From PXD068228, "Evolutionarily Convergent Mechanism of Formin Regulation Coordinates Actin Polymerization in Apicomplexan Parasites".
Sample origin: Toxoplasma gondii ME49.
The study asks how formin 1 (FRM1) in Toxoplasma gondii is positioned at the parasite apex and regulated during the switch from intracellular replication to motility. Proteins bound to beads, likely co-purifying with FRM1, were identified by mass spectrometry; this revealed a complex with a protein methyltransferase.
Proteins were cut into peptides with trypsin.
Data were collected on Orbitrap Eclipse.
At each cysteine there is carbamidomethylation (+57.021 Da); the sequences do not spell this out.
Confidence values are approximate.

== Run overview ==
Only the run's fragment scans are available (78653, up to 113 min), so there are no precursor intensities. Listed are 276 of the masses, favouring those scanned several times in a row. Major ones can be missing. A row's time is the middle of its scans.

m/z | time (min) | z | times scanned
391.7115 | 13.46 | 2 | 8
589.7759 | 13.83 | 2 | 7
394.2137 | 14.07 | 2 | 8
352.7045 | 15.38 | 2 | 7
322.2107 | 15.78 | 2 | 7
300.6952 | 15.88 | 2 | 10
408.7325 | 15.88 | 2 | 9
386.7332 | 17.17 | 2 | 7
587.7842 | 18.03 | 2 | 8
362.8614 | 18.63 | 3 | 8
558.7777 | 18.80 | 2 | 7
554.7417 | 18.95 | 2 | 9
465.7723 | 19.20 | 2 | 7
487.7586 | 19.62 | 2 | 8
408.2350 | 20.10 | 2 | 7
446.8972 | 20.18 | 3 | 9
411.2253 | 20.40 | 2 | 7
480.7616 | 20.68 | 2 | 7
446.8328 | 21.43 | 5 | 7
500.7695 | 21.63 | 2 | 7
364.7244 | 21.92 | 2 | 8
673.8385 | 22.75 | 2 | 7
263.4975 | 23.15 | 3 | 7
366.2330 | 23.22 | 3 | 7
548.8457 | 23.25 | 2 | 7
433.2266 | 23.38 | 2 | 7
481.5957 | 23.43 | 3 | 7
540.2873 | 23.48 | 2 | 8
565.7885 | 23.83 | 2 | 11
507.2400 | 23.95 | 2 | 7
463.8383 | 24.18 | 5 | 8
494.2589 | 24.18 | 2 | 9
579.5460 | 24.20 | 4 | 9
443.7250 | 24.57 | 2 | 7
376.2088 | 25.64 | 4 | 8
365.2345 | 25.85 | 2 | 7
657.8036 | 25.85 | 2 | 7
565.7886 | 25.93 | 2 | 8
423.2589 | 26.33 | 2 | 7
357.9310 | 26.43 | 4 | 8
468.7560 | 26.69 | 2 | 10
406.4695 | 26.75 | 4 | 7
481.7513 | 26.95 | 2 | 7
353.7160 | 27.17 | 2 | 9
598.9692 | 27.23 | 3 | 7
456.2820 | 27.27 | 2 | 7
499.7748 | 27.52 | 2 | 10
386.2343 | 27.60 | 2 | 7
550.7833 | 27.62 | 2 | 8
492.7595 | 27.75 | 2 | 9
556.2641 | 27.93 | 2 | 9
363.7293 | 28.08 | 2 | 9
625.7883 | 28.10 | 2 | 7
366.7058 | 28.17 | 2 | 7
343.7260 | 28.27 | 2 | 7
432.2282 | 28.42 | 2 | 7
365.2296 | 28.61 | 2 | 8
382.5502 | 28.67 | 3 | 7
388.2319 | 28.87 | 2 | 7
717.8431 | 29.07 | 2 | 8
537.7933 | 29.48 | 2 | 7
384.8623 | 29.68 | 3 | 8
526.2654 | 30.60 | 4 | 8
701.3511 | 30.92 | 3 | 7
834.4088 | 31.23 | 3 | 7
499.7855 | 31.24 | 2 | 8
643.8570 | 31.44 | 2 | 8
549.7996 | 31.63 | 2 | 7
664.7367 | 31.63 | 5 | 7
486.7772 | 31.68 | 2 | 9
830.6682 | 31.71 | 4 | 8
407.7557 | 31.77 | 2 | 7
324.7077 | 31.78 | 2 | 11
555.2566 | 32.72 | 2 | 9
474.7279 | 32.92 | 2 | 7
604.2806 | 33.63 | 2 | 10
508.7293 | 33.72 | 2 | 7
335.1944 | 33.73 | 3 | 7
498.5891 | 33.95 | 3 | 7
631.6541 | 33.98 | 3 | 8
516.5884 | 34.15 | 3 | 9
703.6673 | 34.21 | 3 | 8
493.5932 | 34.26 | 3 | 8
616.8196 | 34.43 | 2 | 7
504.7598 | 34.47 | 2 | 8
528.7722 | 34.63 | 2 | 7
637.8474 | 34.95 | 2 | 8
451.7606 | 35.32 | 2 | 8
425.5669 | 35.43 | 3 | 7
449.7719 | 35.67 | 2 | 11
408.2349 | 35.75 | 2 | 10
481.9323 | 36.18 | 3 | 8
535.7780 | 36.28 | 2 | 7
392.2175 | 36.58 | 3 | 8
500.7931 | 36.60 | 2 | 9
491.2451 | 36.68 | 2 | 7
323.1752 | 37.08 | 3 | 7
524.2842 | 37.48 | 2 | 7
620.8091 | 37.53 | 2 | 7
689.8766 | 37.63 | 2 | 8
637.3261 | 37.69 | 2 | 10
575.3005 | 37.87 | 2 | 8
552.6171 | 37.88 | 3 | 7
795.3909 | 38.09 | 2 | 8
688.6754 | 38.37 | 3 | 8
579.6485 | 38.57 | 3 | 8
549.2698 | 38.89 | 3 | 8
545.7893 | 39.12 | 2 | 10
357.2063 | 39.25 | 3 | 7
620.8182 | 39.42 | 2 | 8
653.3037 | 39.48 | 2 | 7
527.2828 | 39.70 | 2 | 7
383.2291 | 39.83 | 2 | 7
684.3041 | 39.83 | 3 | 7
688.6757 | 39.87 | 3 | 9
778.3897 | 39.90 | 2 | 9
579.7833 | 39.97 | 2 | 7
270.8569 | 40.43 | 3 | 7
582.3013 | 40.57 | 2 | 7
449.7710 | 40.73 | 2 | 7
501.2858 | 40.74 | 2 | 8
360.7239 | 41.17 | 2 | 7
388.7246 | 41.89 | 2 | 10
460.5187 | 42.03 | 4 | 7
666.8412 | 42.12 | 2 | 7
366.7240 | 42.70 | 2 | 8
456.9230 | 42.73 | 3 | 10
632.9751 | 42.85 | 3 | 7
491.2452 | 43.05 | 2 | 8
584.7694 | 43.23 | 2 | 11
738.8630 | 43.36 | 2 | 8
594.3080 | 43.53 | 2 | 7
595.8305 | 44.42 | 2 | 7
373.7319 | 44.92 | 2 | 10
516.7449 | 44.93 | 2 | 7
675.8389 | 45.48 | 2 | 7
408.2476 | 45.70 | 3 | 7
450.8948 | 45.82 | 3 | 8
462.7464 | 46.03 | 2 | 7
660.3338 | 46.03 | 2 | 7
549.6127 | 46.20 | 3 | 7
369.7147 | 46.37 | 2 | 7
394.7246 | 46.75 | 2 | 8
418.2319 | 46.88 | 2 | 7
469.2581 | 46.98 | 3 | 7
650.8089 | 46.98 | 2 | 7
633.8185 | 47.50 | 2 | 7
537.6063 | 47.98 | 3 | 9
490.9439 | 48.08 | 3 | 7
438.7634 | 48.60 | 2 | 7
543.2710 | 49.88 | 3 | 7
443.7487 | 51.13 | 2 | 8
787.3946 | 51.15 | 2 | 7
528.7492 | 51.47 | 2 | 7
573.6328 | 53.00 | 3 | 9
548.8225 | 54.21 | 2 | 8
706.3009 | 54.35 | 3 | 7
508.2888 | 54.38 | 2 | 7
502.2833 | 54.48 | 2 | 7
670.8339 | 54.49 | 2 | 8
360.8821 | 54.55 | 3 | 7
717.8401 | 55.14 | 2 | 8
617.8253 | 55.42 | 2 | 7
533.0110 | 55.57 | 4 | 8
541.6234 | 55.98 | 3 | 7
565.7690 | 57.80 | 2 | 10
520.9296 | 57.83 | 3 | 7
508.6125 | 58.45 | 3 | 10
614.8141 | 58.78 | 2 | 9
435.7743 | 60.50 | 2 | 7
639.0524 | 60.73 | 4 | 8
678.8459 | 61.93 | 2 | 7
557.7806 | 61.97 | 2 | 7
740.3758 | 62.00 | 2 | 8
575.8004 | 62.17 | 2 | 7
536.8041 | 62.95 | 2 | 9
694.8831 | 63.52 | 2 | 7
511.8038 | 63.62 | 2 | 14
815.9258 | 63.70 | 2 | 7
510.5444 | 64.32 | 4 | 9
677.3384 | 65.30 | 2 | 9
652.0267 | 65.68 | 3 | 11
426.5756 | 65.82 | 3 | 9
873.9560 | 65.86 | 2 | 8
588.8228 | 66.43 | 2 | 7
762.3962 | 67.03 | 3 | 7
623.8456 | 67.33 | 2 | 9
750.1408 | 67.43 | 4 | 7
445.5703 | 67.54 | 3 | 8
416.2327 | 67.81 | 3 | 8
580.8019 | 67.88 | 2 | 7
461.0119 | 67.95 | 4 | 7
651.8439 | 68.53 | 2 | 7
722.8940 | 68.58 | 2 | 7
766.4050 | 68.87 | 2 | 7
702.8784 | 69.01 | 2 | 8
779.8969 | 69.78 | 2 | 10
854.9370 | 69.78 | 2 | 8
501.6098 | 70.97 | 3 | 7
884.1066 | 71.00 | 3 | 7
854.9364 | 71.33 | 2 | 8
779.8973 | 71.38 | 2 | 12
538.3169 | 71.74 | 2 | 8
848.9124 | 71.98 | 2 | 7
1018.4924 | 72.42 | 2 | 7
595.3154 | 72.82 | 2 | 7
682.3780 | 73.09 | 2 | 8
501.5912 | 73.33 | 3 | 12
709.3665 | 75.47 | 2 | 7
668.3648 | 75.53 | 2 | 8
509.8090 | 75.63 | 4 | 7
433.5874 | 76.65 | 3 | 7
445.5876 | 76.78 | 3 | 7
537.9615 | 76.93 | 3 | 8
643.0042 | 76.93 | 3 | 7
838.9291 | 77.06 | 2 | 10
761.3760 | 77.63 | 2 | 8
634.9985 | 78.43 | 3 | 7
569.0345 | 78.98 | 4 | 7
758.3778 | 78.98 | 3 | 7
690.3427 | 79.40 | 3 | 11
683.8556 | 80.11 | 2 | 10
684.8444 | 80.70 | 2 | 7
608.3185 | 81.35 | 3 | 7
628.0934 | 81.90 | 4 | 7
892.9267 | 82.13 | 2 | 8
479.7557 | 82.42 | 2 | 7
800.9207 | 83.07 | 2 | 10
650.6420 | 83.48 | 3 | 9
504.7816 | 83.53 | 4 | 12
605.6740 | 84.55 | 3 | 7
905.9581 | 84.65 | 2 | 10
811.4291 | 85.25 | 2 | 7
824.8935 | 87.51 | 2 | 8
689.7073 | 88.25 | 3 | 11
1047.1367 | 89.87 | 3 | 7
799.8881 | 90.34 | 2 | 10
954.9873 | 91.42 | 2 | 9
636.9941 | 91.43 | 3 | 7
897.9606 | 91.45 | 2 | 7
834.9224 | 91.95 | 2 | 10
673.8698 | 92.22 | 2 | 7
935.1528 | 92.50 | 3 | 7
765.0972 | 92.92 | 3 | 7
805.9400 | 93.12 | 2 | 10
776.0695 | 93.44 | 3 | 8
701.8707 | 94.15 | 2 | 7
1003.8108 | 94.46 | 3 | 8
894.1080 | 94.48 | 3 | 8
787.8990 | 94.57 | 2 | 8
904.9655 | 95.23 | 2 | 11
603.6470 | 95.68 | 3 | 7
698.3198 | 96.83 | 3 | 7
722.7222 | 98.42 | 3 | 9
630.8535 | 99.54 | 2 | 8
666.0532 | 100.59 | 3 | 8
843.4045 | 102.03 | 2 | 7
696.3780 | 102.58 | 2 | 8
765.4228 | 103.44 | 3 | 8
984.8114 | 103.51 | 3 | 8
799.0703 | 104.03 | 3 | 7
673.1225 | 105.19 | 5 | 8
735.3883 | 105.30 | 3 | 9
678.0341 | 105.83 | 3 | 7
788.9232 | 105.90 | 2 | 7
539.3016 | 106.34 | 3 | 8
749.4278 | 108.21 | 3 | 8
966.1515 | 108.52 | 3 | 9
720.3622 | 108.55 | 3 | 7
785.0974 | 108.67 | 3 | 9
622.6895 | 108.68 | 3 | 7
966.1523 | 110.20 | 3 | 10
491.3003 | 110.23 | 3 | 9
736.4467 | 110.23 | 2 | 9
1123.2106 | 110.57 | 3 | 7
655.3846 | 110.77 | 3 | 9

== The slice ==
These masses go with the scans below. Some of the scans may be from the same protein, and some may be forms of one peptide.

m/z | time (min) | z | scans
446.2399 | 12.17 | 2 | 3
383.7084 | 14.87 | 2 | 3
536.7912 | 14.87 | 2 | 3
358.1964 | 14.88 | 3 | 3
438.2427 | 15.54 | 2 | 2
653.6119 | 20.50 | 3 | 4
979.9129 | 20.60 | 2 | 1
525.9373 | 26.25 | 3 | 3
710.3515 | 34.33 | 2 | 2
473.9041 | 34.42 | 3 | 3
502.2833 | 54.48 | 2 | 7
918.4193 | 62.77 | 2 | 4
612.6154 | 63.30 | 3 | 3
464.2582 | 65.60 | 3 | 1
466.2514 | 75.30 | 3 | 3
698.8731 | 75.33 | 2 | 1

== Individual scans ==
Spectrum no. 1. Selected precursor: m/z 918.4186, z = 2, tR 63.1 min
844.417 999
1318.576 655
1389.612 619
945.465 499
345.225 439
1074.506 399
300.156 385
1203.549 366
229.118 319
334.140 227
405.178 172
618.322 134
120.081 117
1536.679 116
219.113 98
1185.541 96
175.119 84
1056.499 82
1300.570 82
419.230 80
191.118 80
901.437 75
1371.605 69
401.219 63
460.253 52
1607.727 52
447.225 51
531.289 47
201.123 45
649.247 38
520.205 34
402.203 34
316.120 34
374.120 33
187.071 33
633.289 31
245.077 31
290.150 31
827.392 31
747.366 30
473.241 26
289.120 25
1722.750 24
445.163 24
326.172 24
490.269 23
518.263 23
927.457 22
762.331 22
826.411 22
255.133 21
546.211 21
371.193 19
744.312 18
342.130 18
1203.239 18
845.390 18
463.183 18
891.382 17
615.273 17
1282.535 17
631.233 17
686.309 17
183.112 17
Proposed sequence: IDAFADEETPESADGIR
Reliability: secure
Competing matches: nothing close
From: Nucleolar protein 56 (TGME49_247470, A0A125YGZ7)
Interpreted peaks:
120.08	immonium F
175.12	y1
187.07	DA internal
191.12	AF-CO internal
201.12	a2
219.11	AF internal
229.12	b2
245.08	DE internal
290.15	AFA internal
300.16	b3
334.14	DAF internal
345.23	y3
374.12	DEE internal
405.18	DAFA internal
419.23	a4
447.23	b4
460.25	y4
463.18	FADE internal
473.24	y9^2
490.27	a5
518.26	b5
531.29	y5
615.27	b6-H2O
618.32	y6
633.29	b6
686.31	y13-H2O^2
747.37	y7
762.33	b7
826.41	y8-H2O
827.39	y8-NH3
844.42	y8
891.38	b8
927.46	y9-H2O
945.47	y9
1056.50	y10-H2O
1074.51	y10
1185.54	y11-H2O
1203.55	y11
1300.57	y12-H2O
1318.58	y12
1371.61	y13-H2O
1389.61	y13
1536.68	y14
1607.73	y15
1722.75	y16

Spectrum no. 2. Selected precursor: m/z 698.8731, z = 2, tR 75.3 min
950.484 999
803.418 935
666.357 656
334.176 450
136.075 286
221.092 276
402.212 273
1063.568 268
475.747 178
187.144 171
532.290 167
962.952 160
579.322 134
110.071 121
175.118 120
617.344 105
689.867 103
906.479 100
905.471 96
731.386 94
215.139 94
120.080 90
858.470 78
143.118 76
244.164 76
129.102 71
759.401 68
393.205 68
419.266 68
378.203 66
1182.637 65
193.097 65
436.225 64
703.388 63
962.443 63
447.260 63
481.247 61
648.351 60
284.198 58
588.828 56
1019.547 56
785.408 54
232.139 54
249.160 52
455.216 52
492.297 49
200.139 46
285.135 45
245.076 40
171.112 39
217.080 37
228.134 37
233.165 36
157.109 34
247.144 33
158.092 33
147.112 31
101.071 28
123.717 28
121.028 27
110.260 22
Proposed sequence: YGLLFHSSFIGR
Reliability: secure
Competing matches: nothing close
From: Nucleolar protein 56 (TGME49_247470, A0A125YGZ7)
Interpreted peaks:
110.07	immonium H
120.08	immonium F
136.08	immonium Y
143.12	GL-CO internal
157.11	y1-H2O
158.09	y1-NH3
171.11	GL internal
175.12	y1
193.10	a2
221.09	b2
232.14	y2
284.20	GLL internal
285.14	FH internal
334.18	b3
393.21	y7-H2O^2
402.21	y7^2
419.27	a4
447.26	b4
475.75	y8^2
492.30	y4
532.29	y9^2
579.32	y5
588.83	y10^2
617.34	y11^2
648.35	y6-H2O
666.36	y6
689.87	precursor-H2O^2
703.39	a6
731.39	b6
785.41	y7-H2O
803.42	y7
950.48	y8
1063.57	y9

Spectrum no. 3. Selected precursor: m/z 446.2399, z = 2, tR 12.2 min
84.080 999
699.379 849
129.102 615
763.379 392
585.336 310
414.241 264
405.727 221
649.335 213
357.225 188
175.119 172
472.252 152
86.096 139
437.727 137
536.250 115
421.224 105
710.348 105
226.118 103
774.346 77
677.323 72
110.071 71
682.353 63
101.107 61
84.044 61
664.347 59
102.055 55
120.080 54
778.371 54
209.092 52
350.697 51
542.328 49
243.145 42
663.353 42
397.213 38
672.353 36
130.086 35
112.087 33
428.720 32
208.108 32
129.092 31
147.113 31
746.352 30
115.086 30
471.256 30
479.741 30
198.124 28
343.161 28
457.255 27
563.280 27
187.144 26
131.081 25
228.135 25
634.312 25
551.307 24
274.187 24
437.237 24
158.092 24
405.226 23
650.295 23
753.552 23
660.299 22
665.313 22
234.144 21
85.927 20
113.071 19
Proposed sequence: KNLDVM[+15.9949]R
Reliability: secure
Competing matches: nothing close
From: Nucleolar protein 56 (TGME49_247470, A0A125YGZ7)
Interpreted peaks:
84.08	immonium K-NH3
86.10	immonium L/I
101.11	a1
112.09	immonium R-NH3
158.09	y1-NH3
175.12	y1
226.12	b2-NH3
243.15	b2
343.16	NLD internal
357.23	y3-CH4SO
414.24	precursor-CH4SO^2
421.22	y3
437.24	precursor-H2O^2
437.73	precursor-NH3^2
471.26	b4
472.25	y4-CH4SO
536.25	y4
585.34	y5-CH4SO
649.34	y5
699.38	y6-CH4SO
746.35	y6-NH3
763.38	y6

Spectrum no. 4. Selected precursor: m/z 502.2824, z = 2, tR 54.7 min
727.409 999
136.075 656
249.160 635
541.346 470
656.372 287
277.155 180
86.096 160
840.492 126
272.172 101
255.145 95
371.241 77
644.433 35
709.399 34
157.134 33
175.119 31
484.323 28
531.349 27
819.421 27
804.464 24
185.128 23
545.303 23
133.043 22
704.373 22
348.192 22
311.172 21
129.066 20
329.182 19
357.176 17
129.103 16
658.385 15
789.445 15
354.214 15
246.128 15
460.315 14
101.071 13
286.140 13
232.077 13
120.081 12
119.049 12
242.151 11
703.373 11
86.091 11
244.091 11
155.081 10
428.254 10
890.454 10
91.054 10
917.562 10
Proposed sequence: YLADGIVPR
Reliability: secure
Competing matches: nothing close
From: Nucleolar protein 56 (TGME49_247470, A0A125YGZ7)
Interpreted peaks:
86.10	immonium L/I
136.08	immonium Y
157.13	LA-CO internal
175.12	y1
185.13	LA internal
244.09	ADG internal
249.16	a2
255.15	y2-NH3
272.17	y2
277.16	b2
286.14	DGI internal
348.19	b3
354.21	y3-NH3
357.18	LADG internal
371.24	y3
484.32	y4
541.35	y5
656.37	y6
709.40	y7-H2O
727.41	y7
840.49	y8
Probably mixed in: GAACIALSLK (2+), giving b2 129.07, y4 460.32, y5 531.35, y6 644.43, y7 804.46

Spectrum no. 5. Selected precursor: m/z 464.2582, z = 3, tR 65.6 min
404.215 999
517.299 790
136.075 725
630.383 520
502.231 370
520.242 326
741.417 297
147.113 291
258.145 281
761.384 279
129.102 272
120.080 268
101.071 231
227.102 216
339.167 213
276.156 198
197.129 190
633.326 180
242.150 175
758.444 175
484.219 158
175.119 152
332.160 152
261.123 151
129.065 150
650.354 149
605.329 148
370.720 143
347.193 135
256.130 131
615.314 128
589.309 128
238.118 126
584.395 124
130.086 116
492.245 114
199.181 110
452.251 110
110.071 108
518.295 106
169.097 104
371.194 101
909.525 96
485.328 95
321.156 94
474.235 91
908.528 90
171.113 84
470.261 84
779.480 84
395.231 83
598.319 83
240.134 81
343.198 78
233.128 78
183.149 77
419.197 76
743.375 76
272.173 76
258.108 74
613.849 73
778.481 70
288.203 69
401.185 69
Proposed sequence: YPASTIQILGAEK
Reliability: probable
Competing matches: PYASTIQILGAEK - outside chance
From: Nucleolar protein 56 (TGME49_247470, A0A125YGZ7)
Interpreted peaks (top candidate):
101.07	immonium Q
129.07	GA internal
129.10	y1-H2O
130.09	y1-NH3
136.08	immonium Y
147.11	y1
169.10	PA internal
171.11	LG internal
233.13	a2
238.12	PAS-H2O internal
242.15	IQ internal
256.13	PAS internal
258.11	GAE internal
258.15	y2-H2O
261.12	b2
276.16	y2
332.16	b3
343.20	TIQ internal
347.19	y3
370.72	y7-H2O^2
371.19	LGAE internal
401.19	b4-H2O
404.22	y4
419.20	b4
470.26	PASTI internal
492.25	a5
502.23	b5-H2O
517.30	y5
520.24	b5
598.32	PASTIQ internal
605.33	a6
615.31	b6-H2O
630.38	y6
633.33	b6
741.42	y7-NH3
743.38	b7-H2O
758.44	y7
761.38	b7

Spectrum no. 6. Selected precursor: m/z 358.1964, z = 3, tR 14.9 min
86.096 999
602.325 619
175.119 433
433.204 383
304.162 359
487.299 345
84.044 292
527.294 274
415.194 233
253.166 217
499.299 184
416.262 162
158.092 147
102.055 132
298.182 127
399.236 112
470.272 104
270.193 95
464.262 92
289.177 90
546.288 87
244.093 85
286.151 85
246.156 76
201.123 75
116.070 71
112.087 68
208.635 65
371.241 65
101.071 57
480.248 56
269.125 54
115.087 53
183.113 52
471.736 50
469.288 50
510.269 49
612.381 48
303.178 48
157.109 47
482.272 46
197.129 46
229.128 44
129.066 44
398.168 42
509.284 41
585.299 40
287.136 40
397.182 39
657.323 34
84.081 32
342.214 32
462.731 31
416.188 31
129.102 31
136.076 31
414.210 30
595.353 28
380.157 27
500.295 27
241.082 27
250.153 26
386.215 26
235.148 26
Proposed sequence: LREQLEER
Reliability: secure
Competing matches: nothing close
From: Nucleolar protein 56 (TGME49_247470, A0A125YGZ7)
Interpreted peaks:
84.04	immonium E-H2O
86.10	immonium L/I
101.07	immonium Q
102.06	immonium E
112.09	immonium R-NH3
157.11	y1-H2O
158.09	y1-NH3
175.12	y1
253.17	b2-NH3
270.19	b2
286.15	y2-H2O
287.14	y2-NH3
304.16	y2
371.24	a3
399.24	b3
414.21	REQ internal
415.19	y3-H2O
433.20	y3
471.74	y7-NH3^2
480.25	y7^2
499.30	a4
509.28	b4-H2O
510.27	b4-NH3
527.29	b4
546.29	y4
657.32	y5-NH3

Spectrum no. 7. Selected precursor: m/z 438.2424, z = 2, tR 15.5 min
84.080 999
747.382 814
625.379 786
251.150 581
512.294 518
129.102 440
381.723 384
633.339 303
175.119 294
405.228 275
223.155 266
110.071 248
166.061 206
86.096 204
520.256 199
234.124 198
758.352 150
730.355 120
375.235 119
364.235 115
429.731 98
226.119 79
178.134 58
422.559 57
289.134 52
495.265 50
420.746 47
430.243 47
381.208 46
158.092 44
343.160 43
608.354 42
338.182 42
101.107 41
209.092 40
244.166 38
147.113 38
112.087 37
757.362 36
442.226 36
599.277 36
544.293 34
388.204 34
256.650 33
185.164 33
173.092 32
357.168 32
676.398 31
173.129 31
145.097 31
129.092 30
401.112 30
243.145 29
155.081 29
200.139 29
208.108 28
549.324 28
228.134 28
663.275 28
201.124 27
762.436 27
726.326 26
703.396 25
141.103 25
Relative to scan 3, the neutral mass is about 16.00 Da lighter. Shared peaks include that scan's b2 and y1. Moved by the same mass: that scan's y3 to 405.23, y4 to 520.26, y5 to 633.34, y6 to 747.38.
Proposed sequence: KNLDVMR
Reliability: secure
Competing matches: nothing close
From: Nucleolar protein 56 (TGME49_247470, A0A125YGZ7)
Interpreted peaks:
84.08	immonium K-NH3
86.10	immonium L/I
101.11	a1
112.09	immonium R-NH3
158.09	y1-NH3
175.12	y1
226.12	b2-NH3
243.15	b2
289.13	y2-NH3
343.16	NLD internal
388.20	y3-NH3
405.23	y3
429.73	precursor-NH3^2
520.26	y4
633.34	y5
730.36	y6-NH3
747.38	y6

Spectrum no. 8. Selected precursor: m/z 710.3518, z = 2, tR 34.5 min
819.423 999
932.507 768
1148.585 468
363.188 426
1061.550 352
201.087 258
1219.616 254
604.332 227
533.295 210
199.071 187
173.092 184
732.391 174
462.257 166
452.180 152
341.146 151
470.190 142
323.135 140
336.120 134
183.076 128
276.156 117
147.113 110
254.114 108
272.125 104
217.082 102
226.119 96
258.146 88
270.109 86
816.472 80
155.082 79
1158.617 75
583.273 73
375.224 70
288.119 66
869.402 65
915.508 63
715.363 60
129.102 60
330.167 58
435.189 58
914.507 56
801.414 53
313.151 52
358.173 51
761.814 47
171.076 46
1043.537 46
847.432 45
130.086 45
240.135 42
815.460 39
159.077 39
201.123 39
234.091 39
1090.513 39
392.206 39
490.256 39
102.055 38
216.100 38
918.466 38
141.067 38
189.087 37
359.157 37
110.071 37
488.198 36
Proposed sequence: EAASELSQAAVSEK
Reliability: secure
Competing matches: nothing close
From: Nucleolar protein 56 (TGME49_247470, A0A125YGZ7)
Interpreted peaks:
102.06	a1
129.10	y1-H2O
130.09	y1-NH3
141.07	AS-H2O internal
147.11	y1
159.08	AS internal
173.09	a2
183.08	b2-H2O
189.09	SE-CO internal
199.07	SE-H2O internal
201.09	b2
201.12	LS internal
216.10	SQ internal
217.08	SE internal
254.11	b3-H2O
258.15	y2-H2O
270.11	ASE-H2O internal
272.13	b3
276.16	y2
288.12	ASE internal
341.15	b4-H2O
358.17	SQAA internal
359.16	b4
363.19	y3
462.26	y4
470.19	b5-H2O
488.20	b5
533.30	y5
583.27	b6-H2O
604.33	y6
715.36	y7-NH3
732.39	y7
801.41	y8-H2O
819.42	y8
869.40	b9-H2O
932.51	y9
1043.54	y10-H2O
1061.55	y10
1148.59	y11
1219.62	y12
Probably mixed in: TEVGDAATGGLADSR (2+), giving b3 330.17, y9 847.43, y10 918.47, y12 1090.51

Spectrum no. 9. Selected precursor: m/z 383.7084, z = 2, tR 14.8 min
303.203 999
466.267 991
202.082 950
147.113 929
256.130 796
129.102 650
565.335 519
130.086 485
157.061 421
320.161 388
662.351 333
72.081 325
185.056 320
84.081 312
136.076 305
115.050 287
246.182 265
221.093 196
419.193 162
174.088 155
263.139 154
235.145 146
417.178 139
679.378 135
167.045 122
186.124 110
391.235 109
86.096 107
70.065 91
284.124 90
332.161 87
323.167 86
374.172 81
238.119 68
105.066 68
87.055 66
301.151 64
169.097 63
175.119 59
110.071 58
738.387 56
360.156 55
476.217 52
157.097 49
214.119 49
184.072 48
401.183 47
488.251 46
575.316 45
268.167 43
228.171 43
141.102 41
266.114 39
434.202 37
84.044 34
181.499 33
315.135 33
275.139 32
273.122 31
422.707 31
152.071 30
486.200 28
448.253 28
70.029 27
Proposed sequence: SNVYGVK
Reliability: secure
Competing matches: nothing close
From: Nucleolar protein 56 (TGME49_247470, A0A125YGZ7)
Interpreted peaks:
72.08	immonium V
84.08	immonium K-NH3
87.06	immonium N
129.10	y1-H2O
130.09	y1-NH3
136.08	immonium Y
147.11	y1
157.10	GV internal
174.09	a2
184.07	b2-H2O
185.06	b2-NH3
186.12	NV-CO internal
202.08	b2
214.12	NV internal
221.09	YG internal
228.17	y2-H2O
235.15	VY-CO internal
246.18	y2
263.14	VY internal
284.12	b3-NH3
301.15	b3
303.20	y3
320.16	VYG internal
434.20	NVYG internal
448.25	y4-H2O
466.27	y4
565.34	y5
662.35	y6-NH3
679.38	y6

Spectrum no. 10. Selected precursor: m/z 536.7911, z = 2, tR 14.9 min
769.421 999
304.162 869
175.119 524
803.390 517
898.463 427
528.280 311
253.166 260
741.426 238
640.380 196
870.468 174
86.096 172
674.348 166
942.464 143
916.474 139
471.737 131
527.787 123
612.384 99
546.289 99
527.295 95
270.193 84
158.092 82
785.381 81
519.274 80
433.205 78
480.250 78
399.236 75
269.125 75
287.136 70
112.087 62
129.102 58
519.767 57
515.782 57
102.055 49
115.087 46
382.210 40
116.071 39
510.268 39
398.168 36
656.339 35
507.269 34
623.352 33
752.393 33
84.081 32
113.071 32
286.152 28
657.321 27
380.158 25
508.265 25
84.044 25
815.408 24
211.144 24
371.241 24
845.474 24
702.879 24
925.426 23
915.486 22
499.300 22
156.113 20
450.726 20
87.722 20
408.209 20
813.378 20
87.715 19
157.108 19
Same neutral mass as scan 6, at another charge and at about the same time. Recurring here: that scan's b2, b3, b4, y1, y2, y3, y4 and y7^2.
Proposed sequence: LREQLEER
Reliability: secure
Competing matches: nothing close
From: Nucleolar protein 56 (TGME49_247470, A0A125YGZ7)
Interpreted peaks:
84.04	immonium E-H2O
86.10	immonium L/I
102.06	immonium E
112.09	immonium R-NH3
157.11	y1-H2O
158.09	y1-NH3
175.12	y1
253.17	b2-NH3
270.19	b2
286.15	y2-H2O
287.14	y2-NH3
304.16	y2
371.24	a3
382.21	b3-NH3
399.24	b3
433.21	y3
471.74	y7-NH3^2
480.25	y7^2
499.30	a4
510.27	b4-NH3
527.30	b4
527.79	precursor-H2O^2
528.28	precursor-NH3^2
546.29	y4
612.38	a5
623.35	b5-NH3
640.38	b5
656.34	y5-H2O
657.32	y5-NH3
674.35	y5
741.43	a6
752.39	b6-NH3
769.42	b6
785.38	y6-H2O
803.39	y6
870.47	a7
898.46	b7
942.46	y7-NH3

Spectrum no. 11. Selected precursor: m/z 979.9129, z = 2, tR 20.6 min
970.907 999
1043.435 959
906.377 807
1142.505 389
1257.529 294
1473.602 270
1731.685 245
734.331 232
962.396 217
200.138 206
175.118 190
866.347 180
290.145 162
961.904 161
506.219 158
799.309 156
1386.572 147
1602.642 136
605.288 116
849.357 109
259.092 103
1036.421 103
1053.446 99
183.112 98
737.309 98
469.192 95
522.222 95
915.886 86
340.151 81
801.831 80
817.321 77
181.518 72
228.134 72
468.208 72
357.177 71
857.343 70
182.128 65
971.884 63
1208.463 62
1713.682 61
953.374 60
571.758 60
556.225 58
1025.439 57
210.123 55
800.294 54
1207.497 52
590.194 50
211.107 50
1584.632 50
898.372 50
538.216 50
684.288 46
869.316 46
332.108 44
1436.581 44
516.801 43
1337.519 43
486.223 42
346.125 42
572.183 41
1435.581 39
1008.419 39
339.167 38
Proposed sequence: QVEESEDVHGDEVSEDR
Reliability: secure
Competing matches: nothing close
From: Nucleolar protein 56 (TGME49_247470, A0A125YGZ7)
Interpreted peaks:
175.12	y1
200.14	a2
210.12	b2-H2O
211.11	b2-NH3
228.13	b2
259.09	EE internal
290.15	y2
332.11	SED internal
339.17	b3-H2O
340.15	b3-NH3
346.13	EES internal
357.18	b3
468.21	b4-H2O
469.19	b4-NH3
486.22	b4
506.22	y4
522.22	y9^2
556.23	b5-NH3
571.76	y10^2
605.29	y5
684.29	b6-H2O
734.33	y6
737.31	y13^2
799.31	b7-H2O
800.29	b7-NH3
801.83	y14^2
817.32	b7
849.36	y7
857.34	y15-H2O^2
866.35	y15^2
898.37	b8-H2O
906.38	y8
915.89	y16^2
970.91	precursor-H2O^2
1036.42	b9-NH3
1043.44	y9
1053.45	b9
1142.51	y10
1207.50	b11-H2O
1208.46	b11-NH3
1257.53	y11
1337.52	b12-NH3
1386.57	y12
1435.58	b13-H2O
1436.58	b13-NH3
1473.60	y13
1584.63	y14-H2O
1602.64	y14
1713.68	y15-H2O
1731.69	y15

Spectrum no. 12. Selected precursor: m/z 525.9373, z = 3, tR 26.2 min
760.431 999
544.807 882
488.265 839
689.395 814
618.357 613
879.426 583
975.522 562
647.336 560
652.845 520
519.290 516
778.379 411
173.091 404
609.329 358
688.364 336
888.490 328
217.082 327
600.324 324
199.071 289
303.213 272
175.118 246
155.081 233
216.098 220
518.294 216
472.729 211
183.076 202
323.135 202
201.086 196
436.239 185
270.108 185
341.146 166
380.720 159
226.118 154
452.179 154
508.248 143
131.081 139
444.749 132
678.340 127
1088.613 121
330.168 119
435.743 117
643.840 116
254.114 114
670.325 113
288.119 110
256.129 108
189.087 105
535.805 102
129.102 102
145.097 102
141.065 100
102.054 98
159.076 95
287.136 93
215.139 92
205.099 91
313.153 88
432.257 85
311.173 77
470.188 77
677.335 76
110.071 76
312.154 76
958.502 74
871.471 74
Against scan 8, this peptide measures about 156.10 Da heavier. Shared peaks include that scan's b2. Moved by the same mass: scan 8's y1 to 303.21 (y2 here), y2 to 432.26 (y3 here), y3 to 519.29 (y4 here), y4 to 618.36 (y5 here), y5 to 689.40 (y6 here).
Proposed sequence: EAASELSQAAVSEKR
Reliability: secure
Competing matches: nothing close
From: Nucleolar protein 56 (TGME49_247470, A0A125YGZ7)
Interpreted peaks:
102.05	a1
131.08	AS-CO internal
141.07	AS-H2O internal
159.08	AS internal
173.09	a2
175.12	y1
183.08	b2-H2O
189.09	SE-CO internal
199.07	SE-H2O internal
201.09	b2
216.10	SQ internal
217.08	SE internal
254.11	b3-H2O
270.11	ASE-H2O internal
287.14	SQA internal
288.12	ASE internal
303.21	y2
312.15	SEL-H2O internal
330.17	SEL internal
341.15	b4-H2O
380.72	y7^2
432.26	y3
435.74	y8-H2O^2
436.24	y8-NH3^2
444.75	y8^2
470.19	b5-H2O
488.27	y9^2
519.29	y4
535.81	y10-H2O^2
544.81	y10^2
600.32	y11-H2O^2
609.33	y11^2
618.36	y5
643.84	y12-H2O^2
652.85	y12^2
688.36	y13^2
689.40	y6
760.43	y7
871.47	y8-NH3
888.49	y8
958.50	y9-NH3
975.52	y9
1088.61	y10

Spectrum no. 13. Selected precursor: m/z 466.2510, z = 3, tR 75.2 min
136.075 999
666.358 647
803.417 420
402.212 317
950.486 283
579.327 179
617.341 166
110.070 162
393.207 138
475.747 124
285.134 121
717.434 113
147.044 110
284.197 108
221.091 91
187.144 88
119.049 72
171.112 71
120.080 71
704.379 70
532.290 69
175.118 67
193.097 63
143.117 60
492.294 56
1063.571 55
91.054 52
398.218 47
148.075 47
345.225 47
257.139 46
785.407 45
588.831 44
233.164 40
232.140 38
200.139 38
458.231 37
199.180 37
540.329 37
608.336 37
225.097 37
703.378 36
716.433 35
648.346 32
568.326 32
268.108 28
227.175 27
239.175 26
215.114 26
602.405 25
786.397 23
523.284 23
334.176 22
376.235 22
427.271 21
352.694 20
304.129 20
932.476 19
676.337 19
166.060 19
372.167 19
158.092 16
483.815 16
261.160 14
The same neutral mass as scan 2, at another charge and at about the same time. Recurring here: scan 2's y7, y7^2, y8, y8^2, y9, y9^2, y10^2 and y11^2.
Proposed sequence: YGLLFHSSFIGR
Reliability: secure
Competing matches: nothing close
From: Nucleolar protein 56 (TGME49_247470, A0A125YGZ7)
Interpreted peaks:
110.07	immonium H
120.08	immonium F
136.08	immonium Y
143.12	GL-CO internal
158.09	y1-NH3
171.11	GL internal
175.12	y1
193.10	a2
199.18	LL-CO internal
215.11	y2-NH3
221.09	b2
225.10	HS internal
227.18	LL internal
232.14	y2
233.16	LF-CO internal
257.14	FH-CO internal
261.16	LF internal
284.20	GLL internal
285.13	FH internal
334.18	b3
345.23	y3
372.17	FHS internal
393.21	y7-H2O^2
398.22	LFH internal
402.21	y7^2
475.75	y8^2
492.29	y4
523.28	y9-H2O^2
532.29	y9^2
579.33	y5
588.83	y10^2
608.34	y11-H2O^2
617.34	y11^2
648.35	y6-H2O
666.36	y6
785.41	y7-H2O
786.40	y7-NH3
803.42	y7
932.48	y8-H2O
950.49	y8
1063.57	y9

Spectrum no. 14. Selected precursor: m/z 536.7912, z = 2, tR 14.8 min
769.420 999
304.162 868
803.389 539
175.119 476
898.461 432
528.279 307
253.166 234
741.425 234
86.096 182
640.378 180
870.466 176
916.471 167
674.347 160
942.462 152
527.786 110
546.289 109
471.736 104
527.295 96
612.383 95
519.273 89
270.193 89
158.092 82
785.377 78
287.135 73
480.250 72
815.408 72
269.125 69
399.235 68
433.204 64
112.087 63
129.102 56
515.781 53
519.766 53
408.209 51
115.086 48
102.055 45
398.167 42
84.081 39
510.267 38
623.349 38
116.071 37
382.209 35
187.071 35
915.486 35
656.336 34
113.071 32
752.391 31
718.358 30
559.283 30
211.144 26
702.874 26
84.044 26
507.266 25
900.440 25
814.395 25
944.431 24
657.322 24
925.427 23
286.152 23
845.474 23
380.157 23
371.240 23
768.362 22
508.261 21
Same precursor as scan 10 and at about the same time. Recurring here: that scan's b7, y1, y2, y3, y4, y5, y6 and y7^2.
Proposed sequence: LREQLEER
Reliability: secure
Competing matches: nothing close
From: Nucleolar protein 56 (TGME49_247470, A0A125YGZ7)
Interpreted peaks:
84.04	immonium E-H2O
86.10	immonium L/I
102.06	immonium E
112.09	immonium R-NH3
158.09	y1-NH3
175.12	y1
253.17	b2-NH3
270.19	b2
286.15	y2-H2O
287.14	y2-NH3
304.16	y2
371.24	a3
382.21	b3-NH3
399.24	b3
433.20	y3
471.74	y7-NH3^2
480.25	y7^2
510.27	b4-NH3
527.30	b4
527.79	precursor-H2O^2
528.28	precursor-NH3^2
546.29	y4
612.38	a5
623.35	b5-NH3
640.38	b5
656.34	y5-H2O
657.32	y5-NH3
674.35	y5
741.43	a6
752.39	b6-NH3
769.42	b6
785.38	y6-H2O
803.39	y6
870.47	a7
898.46	b7
942.46	y7-NH3

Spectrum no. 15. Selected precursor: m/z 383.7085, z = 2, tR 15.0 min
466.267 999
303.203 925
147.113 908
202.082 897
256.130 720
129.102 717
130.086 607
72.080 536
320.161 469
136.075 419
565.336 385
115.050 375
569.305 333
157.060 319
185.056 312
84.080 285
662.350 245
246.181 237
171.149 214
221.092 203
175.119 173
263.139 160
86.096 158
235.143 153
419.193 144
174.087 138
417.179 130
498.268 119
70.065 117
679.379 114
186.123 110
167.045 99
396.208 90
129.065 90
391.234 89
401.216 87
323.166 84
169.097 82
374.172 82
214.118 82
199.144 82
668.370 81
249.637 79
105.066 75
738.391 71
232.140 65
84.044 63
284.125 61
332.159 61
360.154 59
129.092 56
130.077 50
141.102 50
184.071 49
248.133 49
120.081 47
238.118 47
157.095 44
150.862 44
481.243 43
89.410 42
Same precursor as scan 9 and at about the same time. Recurring here: scan 9's b2, y1, y2, y3, y4, y5 and y6.
Proposed sequence: SNVYGVK
Reliability: secure
Competing matches: nothing close
From: Nucleolar protein 56 (TGME49_247470, A0A125YGZ7)
Interpreted peaks:
72.08	immonium V
84.08	immonium K-NH3
129.10	y1-H2O
130.09	y1-NH3
136.08	immonium Y
147.11	y1
157.10	GV internal
174.09	a2
184.07	b2-H2O
185.06	b2-NH3
186.12	NV-CO internal
202.08	b2
214.12	NV internal
221.09	YG internal
235.14	VY-CO internal
246.18	y2
263.14	VY internal
284.13	b3-NH3
303.20	y3
320.16	VYG internal
466.27	y4
565.34	y5
662.35	y6-NH3
679.38	y6
Probably mixed in: VVAPPER (2+), giving y1 175.12, b2 199.14, y3 401.22, y4 498.27, y5 569.31, y6 668.37

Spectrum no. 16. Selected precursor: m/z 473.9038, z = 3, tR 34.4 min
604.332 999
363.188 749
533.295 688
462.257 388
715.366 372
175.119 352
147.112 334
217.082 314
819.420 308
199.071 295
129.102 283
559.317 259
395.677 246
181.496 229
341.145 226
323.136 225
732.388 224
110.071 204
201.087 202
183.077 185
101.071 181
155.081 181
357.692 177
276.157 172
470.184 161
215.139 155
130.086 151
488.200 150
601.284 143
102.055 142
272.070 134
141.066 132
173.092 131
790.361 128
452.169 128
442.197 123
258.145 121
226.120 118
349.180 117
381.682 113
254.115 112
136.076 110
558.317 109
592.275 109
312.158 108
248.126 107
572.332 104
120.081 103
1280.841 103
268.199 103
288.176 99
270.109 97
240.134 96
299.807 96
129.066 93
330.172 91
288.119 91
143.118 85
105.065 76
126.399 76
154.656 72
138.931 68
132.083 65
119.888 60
The same neutral mass as scan 8, at another charge and at about the same time. The peaks in common include scan 8's y1, y2, y3, y4, y5, y6, y7 and y8.
Proposed sequence: EAASELSQAAVSEK
Reliability: secure
Competing matches: nothing close
From: Nucleolar protein 56 (TGME49_247470, A0A125YGZ7)
Interpreted peaks:
101.07	immonium Q
102.06	a1
129.10	y1-H2O
130.09	y1-NH3
147.11	y1
173.09	a2
183.08	b2-H2O
199.07	SE-H2O internal
201.09	b2
217.08	SE internal
254.12	b3-H2O
258.15	y2-H2O
270.11	ASE-H2O internal
276.16	y2
288.12	ASE internal
341.15	b4-H2O
357.69	y7-H2O^2
363.19	y3
462.26	y4
470.18	b5-H2O
488.20	b5
533.30	y5
601.28	b6
604.33	y6
715.37	y7-NH3
732.39	y7
819.42	y8

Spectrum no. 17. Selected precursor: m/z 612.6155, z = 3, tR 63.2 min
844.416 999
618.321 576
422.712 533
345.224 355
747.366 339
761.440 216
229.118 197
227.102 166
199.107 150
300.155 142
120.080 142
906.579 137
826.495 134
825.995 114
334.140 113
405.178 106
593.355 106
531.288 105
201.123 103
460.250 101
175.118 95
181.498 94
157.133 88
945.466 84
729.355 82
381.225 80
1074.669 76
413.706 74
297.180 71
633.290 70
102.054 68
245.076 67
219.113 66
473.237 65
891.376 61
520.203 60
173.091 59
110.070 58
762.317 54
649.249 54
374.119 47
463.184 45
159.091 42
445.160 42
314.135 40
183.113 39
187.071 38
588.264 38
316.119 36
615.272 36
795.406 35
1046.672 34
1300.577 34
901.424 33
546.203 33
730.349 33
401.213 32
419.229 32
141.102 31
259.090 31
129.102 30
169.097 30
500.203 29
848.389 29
Same neutral mass as scan 1, at another charge and at about the same time. Recurring here: that scan's y3, y4, y5, y6, y7, y8, y9 and y9^2.
Proposed sequence: IDAFADEETPESADGIR
Reliability: secure
Competing matches: nothing close
From: Nucleolar protein 56 (TGME49_247470, A0A125YGZ7)
Interpreted peaks:
102.05	immonium E
120.08	immonium F
175.12	y1
187.07	DA internal
199.11	TP internal
201.12	a2
219.11	AF internal
227.10	PE internal
229.12	b2
245.08	DE internal
259.09	EE internal
300.16	b3
314.14	PES internal
334.14	DAF internal
345.22	y3
374.12	DEE internal
405.18	DAFA internal
413.71	y8-H2O^2
422.71	y8^2
445.16	ADEE internal
460.25	y4
463.18	FADE internal
473.24	y9^2
531.29	y5
615.27	b6-H2O
618.32	y6
633.29	b6
729.36	y7-H2O
747.37	y7
844.42	y8
891.38	b8
945.47	y9
1300.58	y12-H2O
Probably mixed in: AILLRPLEPAPAPHLAR (3+), giving y5 593.36, y7 761.44, b8 906.58, b10 1074.67

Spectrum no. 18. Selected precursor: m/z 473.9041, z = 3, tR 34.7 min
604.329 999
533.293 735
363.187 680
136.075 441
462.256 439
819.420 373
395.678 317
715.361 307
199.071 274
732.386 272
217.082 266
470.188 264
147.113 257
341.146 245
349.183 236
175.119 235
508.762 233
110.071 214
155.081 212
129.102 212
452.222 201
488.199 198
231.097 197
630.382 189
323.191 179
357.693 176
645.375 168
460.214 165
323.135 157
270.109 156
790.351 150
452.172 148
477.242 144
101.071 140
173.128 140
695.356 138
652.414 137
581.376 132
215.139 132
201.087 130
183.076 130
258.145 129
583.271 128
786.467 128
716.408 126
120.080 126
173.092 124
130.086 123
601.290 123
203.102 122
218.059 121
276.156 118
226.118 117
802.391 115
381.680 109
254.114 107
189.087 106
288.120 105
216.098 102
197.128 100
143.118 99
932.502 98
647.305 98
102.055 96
Same precursor as scan 16 and at about the same time. Recurring here: scan 16's y1, y2, y3, y4, y5, y6, y7 and y8.
Proposed sequence: EAASELSQAAVSEK
Reliability: secure
Competing matches: nothing close
From: Nucleolar protein 56 (TGME49_247470, A0A125YGZ7)
Interpreted peaks:
101.07	immonium Q
102.06	a1
129.10	y1-H2O
130.09	y1-NH3
147.11	y1
173.09	a2
183.08	b2-H2O
189.09	SE-CO internal
199.07	SE-H2O internal
201.09	b2
216.10	SQ internal
217.08	SE internal
254.11	b3-H2O
258.15	y2-H2O
270.11	ASE-H2O internal
276.16	y2
288.12	ASE internal
341.15	b4-H2O
357.69	y7-H2O^2
363.19	y3
462.26	y4
470.19	b5-H2O
488.20	b5
533.29	y5
583.27	b6-H2O
604.33	y6
715.36	y7-NH3
732.39	y7
802.39	y8-NH3
819.42	y8
932.50	y9

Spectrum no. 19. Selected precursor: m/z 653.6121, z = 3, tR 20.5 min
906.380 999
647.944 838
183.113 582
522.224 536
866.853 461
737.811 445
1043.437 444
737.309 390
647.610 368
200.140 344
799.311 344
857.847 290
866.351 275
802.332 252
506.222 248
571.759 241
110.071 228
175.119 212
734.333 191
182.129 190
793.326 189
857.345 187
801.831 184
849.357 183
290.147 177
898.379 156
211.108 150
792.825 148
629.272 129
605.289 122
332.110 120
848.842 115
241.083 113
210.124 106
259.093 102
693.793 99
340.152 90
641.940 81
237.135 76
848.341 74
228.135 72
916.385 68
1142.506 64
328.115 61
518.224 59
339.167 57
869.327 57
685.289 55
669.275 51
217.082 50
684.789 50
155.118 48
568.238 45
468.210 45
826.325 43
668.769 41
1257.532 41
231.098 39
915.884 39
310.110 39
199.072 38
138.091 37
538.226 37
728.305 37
The same neutral mass as scan 11, at another charge and at about the same time. Shared peaks include that scan's y9^2, y10, y10^2, y11, y13^2, y14^2, y15^2 and y16^2.
Proposed sequence: QVEESEDVHGDEVSEDR
Reliability: secure
Competing matches: nothing close
From: Nucleolar protein 56 (TGME49_247470, A0A125YGZ7)
Interpreted peaks:
110.07	immonium H
175.12	y1
199.07	ES-H2O internal
200.14	a2
210.12	b2-H2O
211.11	b2-NH3
217.08	ES internal
228.14	b2
231.10	EE-CO internal
237.14	VH internal
241.08	EE-H2O internal
259.09	EE internal
290.15	y2
332.11	SED internal
339.17	b3-H2O
340.15	b3-NH3
468.21	b4-H2O
506.22	y4
518.22	b9-H2O^2
522.22	y9^2
571.76	y10^2
605.29	y5
629.27	y11^2
647.61	precursor-H2O^3
647.94	precursor-NH3^3
668.77	b12-H2O^2
669.28	b12-H2O^2 M+1
684.79	y12-H2O^2
685.29	y12-H2O^2 M+1
693.79	y12^2
728.31	y13-H2O^2
734.33	y6
737.31	y13^2
737.81	y13^2 M+1
792.83	y14-H2O^2
793.33	y14-H2O^2 M+1
799.31	b7-H2O
801.83	y14^2
802.33	y14^2 M+1
849.36	y7
857.35	y15-H2O^2
857.85	y15-H2O^2 M+1
866.35	y15^2
866.85	y15^2 M+1
898.38	b8-H2O
906.38	y8
915.88	y16^2
916.39	b8
1043.44	y9
1142.51	y10
1257.53	y11

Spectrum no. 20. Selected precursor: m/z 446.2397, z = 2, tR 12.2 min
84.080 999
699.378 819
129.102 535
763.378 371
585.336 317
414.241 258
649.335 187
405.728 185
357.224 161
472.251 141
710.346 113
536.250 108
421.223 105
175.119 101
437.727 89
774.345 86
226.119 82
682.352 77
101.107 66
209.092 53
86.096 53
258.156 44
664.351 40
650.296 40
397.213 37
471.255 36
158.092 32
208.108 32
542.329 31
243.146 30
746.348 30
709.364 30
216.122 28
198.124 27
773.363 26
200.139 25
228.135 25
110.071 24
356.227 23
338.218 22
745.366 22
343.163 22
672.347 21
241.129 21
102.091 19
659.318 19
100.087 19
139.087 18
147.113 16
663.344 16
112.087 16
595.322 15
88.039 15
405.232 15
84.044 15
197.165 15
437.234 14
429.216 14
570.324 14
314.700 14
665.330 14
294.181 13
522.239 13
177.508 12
Same precursor as scan 3 and at about the same time. Recurring here: scan 3's b2, b4, y1, y3, y4, y5 and y6.
Proposed sequence: KNLDVM[+15.9949]R
Reliability: secure
Competing matches: nothing close
From: Nucleolar protein 56 (TGME49_247470, A0A125YGZ7)
Interpreted peaks:
84.08	immonium K-NH3
86.10	immonium L/I
88.04	immonium D
101.11	a1
112.09	immonium R-NH3
158.09	y1-NH3
175.12	y1
226.12	b2-NH3
243.15	b2
258.16	y2-CH4SO
338.22	b3-H2O
343.16	NLD internal
356.23	b3
357.22	y3-CH4SO
414.24	precursor-CH4SO^2
421.22	y3
437.23	precursor-H2O^2
437.73	precursor-NH3^2
471.26	b4
472.25	y4-CH4SO
536.25	y4
542.33	a5
570.32	b5
585.34	y5-CH4SO
649.34	y5
699.38	y6-CH4SO
745.37	y6-H2O
746.35	y6-NH3
763.38	y6

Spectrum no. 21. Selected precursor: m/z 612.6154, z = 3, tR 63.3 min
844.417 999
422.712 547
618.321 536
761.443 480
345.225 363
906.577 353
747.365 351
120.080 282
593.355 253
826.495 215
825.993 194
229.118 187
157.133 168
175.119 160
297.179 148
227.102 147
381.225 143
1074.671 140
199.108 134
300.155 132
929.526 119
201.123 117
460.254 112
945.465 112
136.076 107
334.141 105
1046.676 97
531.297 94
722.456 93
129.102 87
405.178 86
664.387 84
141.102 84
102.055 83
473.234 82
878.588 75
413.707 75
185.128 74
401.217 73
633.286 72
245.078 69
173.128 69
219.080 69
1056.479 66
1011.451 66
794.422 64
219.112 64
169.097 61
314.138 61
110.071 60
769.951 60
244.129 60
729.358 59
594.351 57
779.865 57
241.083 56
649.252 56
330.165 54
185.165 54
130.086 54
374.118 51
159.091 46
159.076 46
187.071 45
Same precursor as scan 17 and at about the same time. Shared peaks include that scan's y3, y4, y6, y7, y8, y8^2, y9 and y9^2.
Proposed sequence: IDAFADEETPESADGIR
Reliability: secure
Competing matches: nothing close
From: Nucleolar protein 56 (TGME49_247470, A0A125YGZ7)
Interpreted peaks:
102.06	immonium E
120.08	immonium F
159.08	SA internal
175.12	y1
187.07	DA internal
199.11	TP internal
201.12	a2
219.11	AF internal
227.10	PE internal
229.12	b2
245.08	DE internal
300.16	b3
314.14	PES internal
334.14	DAF internal
345.23	y3
374.12	DEE internal
405.18	DAFA internal
413.71	y8-H2O^2
422.71	y8^2
460.25	y4
473.23	y9^2
618.32	y6
633.29	b6
729.36	y7-H2O
747.37	y7
844.42	y8
945.47	y9
Probably mixed in: AILLRPLEPAPAPHLAR (3+), giving b2 185.13, y5 593.36, y6 664.39, y7 761.44, b8 906.58, y9 929.53, b10 1074.67

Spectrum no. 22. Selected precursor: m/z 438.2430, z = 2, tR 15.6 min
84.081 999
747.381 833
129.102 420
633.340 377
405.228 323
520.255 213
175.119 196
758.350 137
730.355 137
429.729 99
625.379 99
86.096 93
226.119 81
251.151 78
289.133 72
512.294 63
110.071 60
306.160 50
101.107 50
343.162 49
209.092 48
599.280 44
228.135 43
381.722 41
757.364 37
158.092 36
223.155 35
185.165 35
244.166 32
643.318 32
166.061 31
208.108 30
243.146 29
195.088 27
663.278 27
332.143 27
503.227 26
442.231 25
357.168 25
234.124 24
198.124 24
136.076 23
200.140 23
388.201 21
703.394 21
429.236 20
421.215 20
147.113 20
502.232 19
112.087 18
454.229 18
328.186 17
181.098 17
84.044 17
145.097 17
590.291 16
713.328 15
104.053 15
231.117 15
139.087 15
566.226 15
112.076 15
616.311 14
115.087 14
The same precursor as scan 7 and at about the same time. Shared peaks include that scan's b2, y1, y3, y4, y5 and y6.
Proposed sequence: KNLDVMR
Reliability: secure
Competing matches: nothing close
From: Nucleolar protein 56 (TGME49_247470, A0A125YGZ7)
Interpreted peaks:
84.08	immonium K-NH3
86.10	immonium L/I
101.11	a1
104.05	immonium M
112.09	immonium R-NH3
158.09	y1-NH3
175.12	y1
200.14	NL-CO internal
226.12	b2-NH3
228.14	NL internal
231.12	VM internal
243.15	b2
289.13	y2-NH3
306.16	y2
328.19	LDV internal
343.16	NLD internal
388.20	y3-NH3
405.23	y3
429.24	precursor-H2O^2
429.73	precursor-NH3^2
442.23	NLDV internal
454.23	b4-NH3
503.23	y4-NH3
520.26	y4
616.31	y5-NH3
633.34	y5
730.36	y6-NH3
747.38	y6

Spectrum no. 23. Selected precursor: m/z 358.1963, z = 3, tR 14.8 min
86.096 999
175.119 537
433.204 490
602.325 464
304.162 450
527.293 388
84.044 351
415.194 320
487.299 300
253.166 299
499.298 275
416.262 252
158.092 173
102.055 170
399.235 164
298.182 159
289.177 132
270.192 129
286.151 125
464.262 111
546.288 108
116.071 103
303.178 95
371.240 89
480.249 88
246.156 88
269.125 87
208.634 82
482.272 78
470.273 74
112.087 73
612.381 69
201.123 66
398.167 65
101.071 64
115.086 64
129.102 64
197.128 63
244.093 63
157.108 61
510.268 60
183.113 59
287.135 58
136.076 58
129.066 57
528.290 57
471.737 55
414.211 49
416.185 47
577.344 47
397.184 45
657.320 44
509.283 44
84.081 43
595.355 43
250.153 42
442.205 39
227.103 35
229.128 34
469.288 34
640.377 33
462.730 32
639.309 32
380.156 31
Same precursor as scan 6 and at about the same time. Shared peaks include that scan's b2, b3, b4, y1, y2, y3, y4 and y7^2.
Proposed sequence: LREQLEER
Reliability: secure
Competing matches: nothing close
From: Nucleolar protein 56 (TGME49_247470, A0A125YGZ7)
Interpreted peaks:
84.04	immonium E-H2O
86.10	immonium L/I
101.07	immonium Q
102.06	immonium E
112.09	immonium R-NH3
157.11	y1-H2O
158.09	y1-NH3
175.12	y1
253.17	b2-NH3
270.19	b2
286.15	y2-H2O
287.14	y2-NH3
304.16	y2
371.24	a3
399.24	b3
414.21	REQ internal
415.19	y3-H2O
433.20	y3
471.74	y7-NH3^2
480.25	y7^2
499.30	a4
509.28	b4-H2O
510.27	b4-NH3
527.29	b4
546.29	y4
612.38	a5
640.38	b5
657.32	y5-NH3

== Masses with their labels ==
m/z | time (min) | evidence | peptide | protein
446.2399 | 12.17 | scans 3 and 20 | KNLDVM[+15.9949]R | Nucleolar protein 56 (A0A125YGZ7)
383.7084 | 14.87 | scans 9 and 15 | SNVYGVK | Nucleolar protein 56 (A0A125YGZ7)
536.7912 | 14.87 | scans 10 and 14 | LREQLEER | Nucleolar protein 56 (A0A125YGZ7)
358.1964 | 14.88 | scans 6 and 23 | LREQLEER | Nucleolar protein 56 (A0A125YGZ7)
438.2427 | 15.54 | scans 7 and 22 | KNLDVMR | Nucleolar protein 56 (A0A125YGZ7)
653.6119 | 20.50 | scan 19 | QVEESEDVHGDEVSEDR | Nucleolar protein 56 (A0A125YGZ7)
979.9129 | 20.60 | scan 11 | QVEESEDVHGDEVSEDR | Nucleolar protein 56 (A0A125YGZ7)
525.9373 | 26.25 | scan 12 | EAASELSQAAVSEKR | Nucleolar protein 56 (A0A125YGZ7)
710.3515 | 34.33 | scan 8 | EAASELSQAAVSEK | Nucleolar protein 56 (A0A125YGZ7)
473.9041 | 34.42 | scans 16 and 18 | EAASELSQAAVSEK | Nucleolar protein 56 (A0A125YGZ7)
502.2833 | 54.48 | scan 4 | YLADGIVPR | Nucleolar protein 56 (A0A125YGZ7)
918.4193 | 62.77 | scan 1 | IDAFADEETPESADGIR | Nucleolar protein 56 (A0A125YGZ7)
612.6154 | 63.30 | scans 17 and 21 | IDAFADEETPESADGIR | Nucleolar protein 56 (A0A125YGZ7)
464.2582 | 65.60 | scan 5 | YPASTIQILGAEK | Nucleolar protein 56 (A0A125YGZ7)
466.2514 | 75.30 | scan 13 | YGLLFHSSFIGR | Nucleolar protein 56 (A0A125YGZ7)
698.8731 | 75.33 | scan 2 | YGLLFHSSFIGR | Nucleolar protein 56 (A0A125YGZ7)

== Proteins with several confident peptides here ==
- Scans 1, 2, 3, 4, 5, 6, 7, 8, 9, 10, 11, 12, 13, 14, 15, 16, 17, 18, 19, 20, 21, 22 and 23: 10 peptides of Nucleolar protein 56 (TGME49_247470, A0A125YGZ7). These scans cover residues 339-351, 367-378, 402-433, 436-466 and 503-519 of its 536 residues.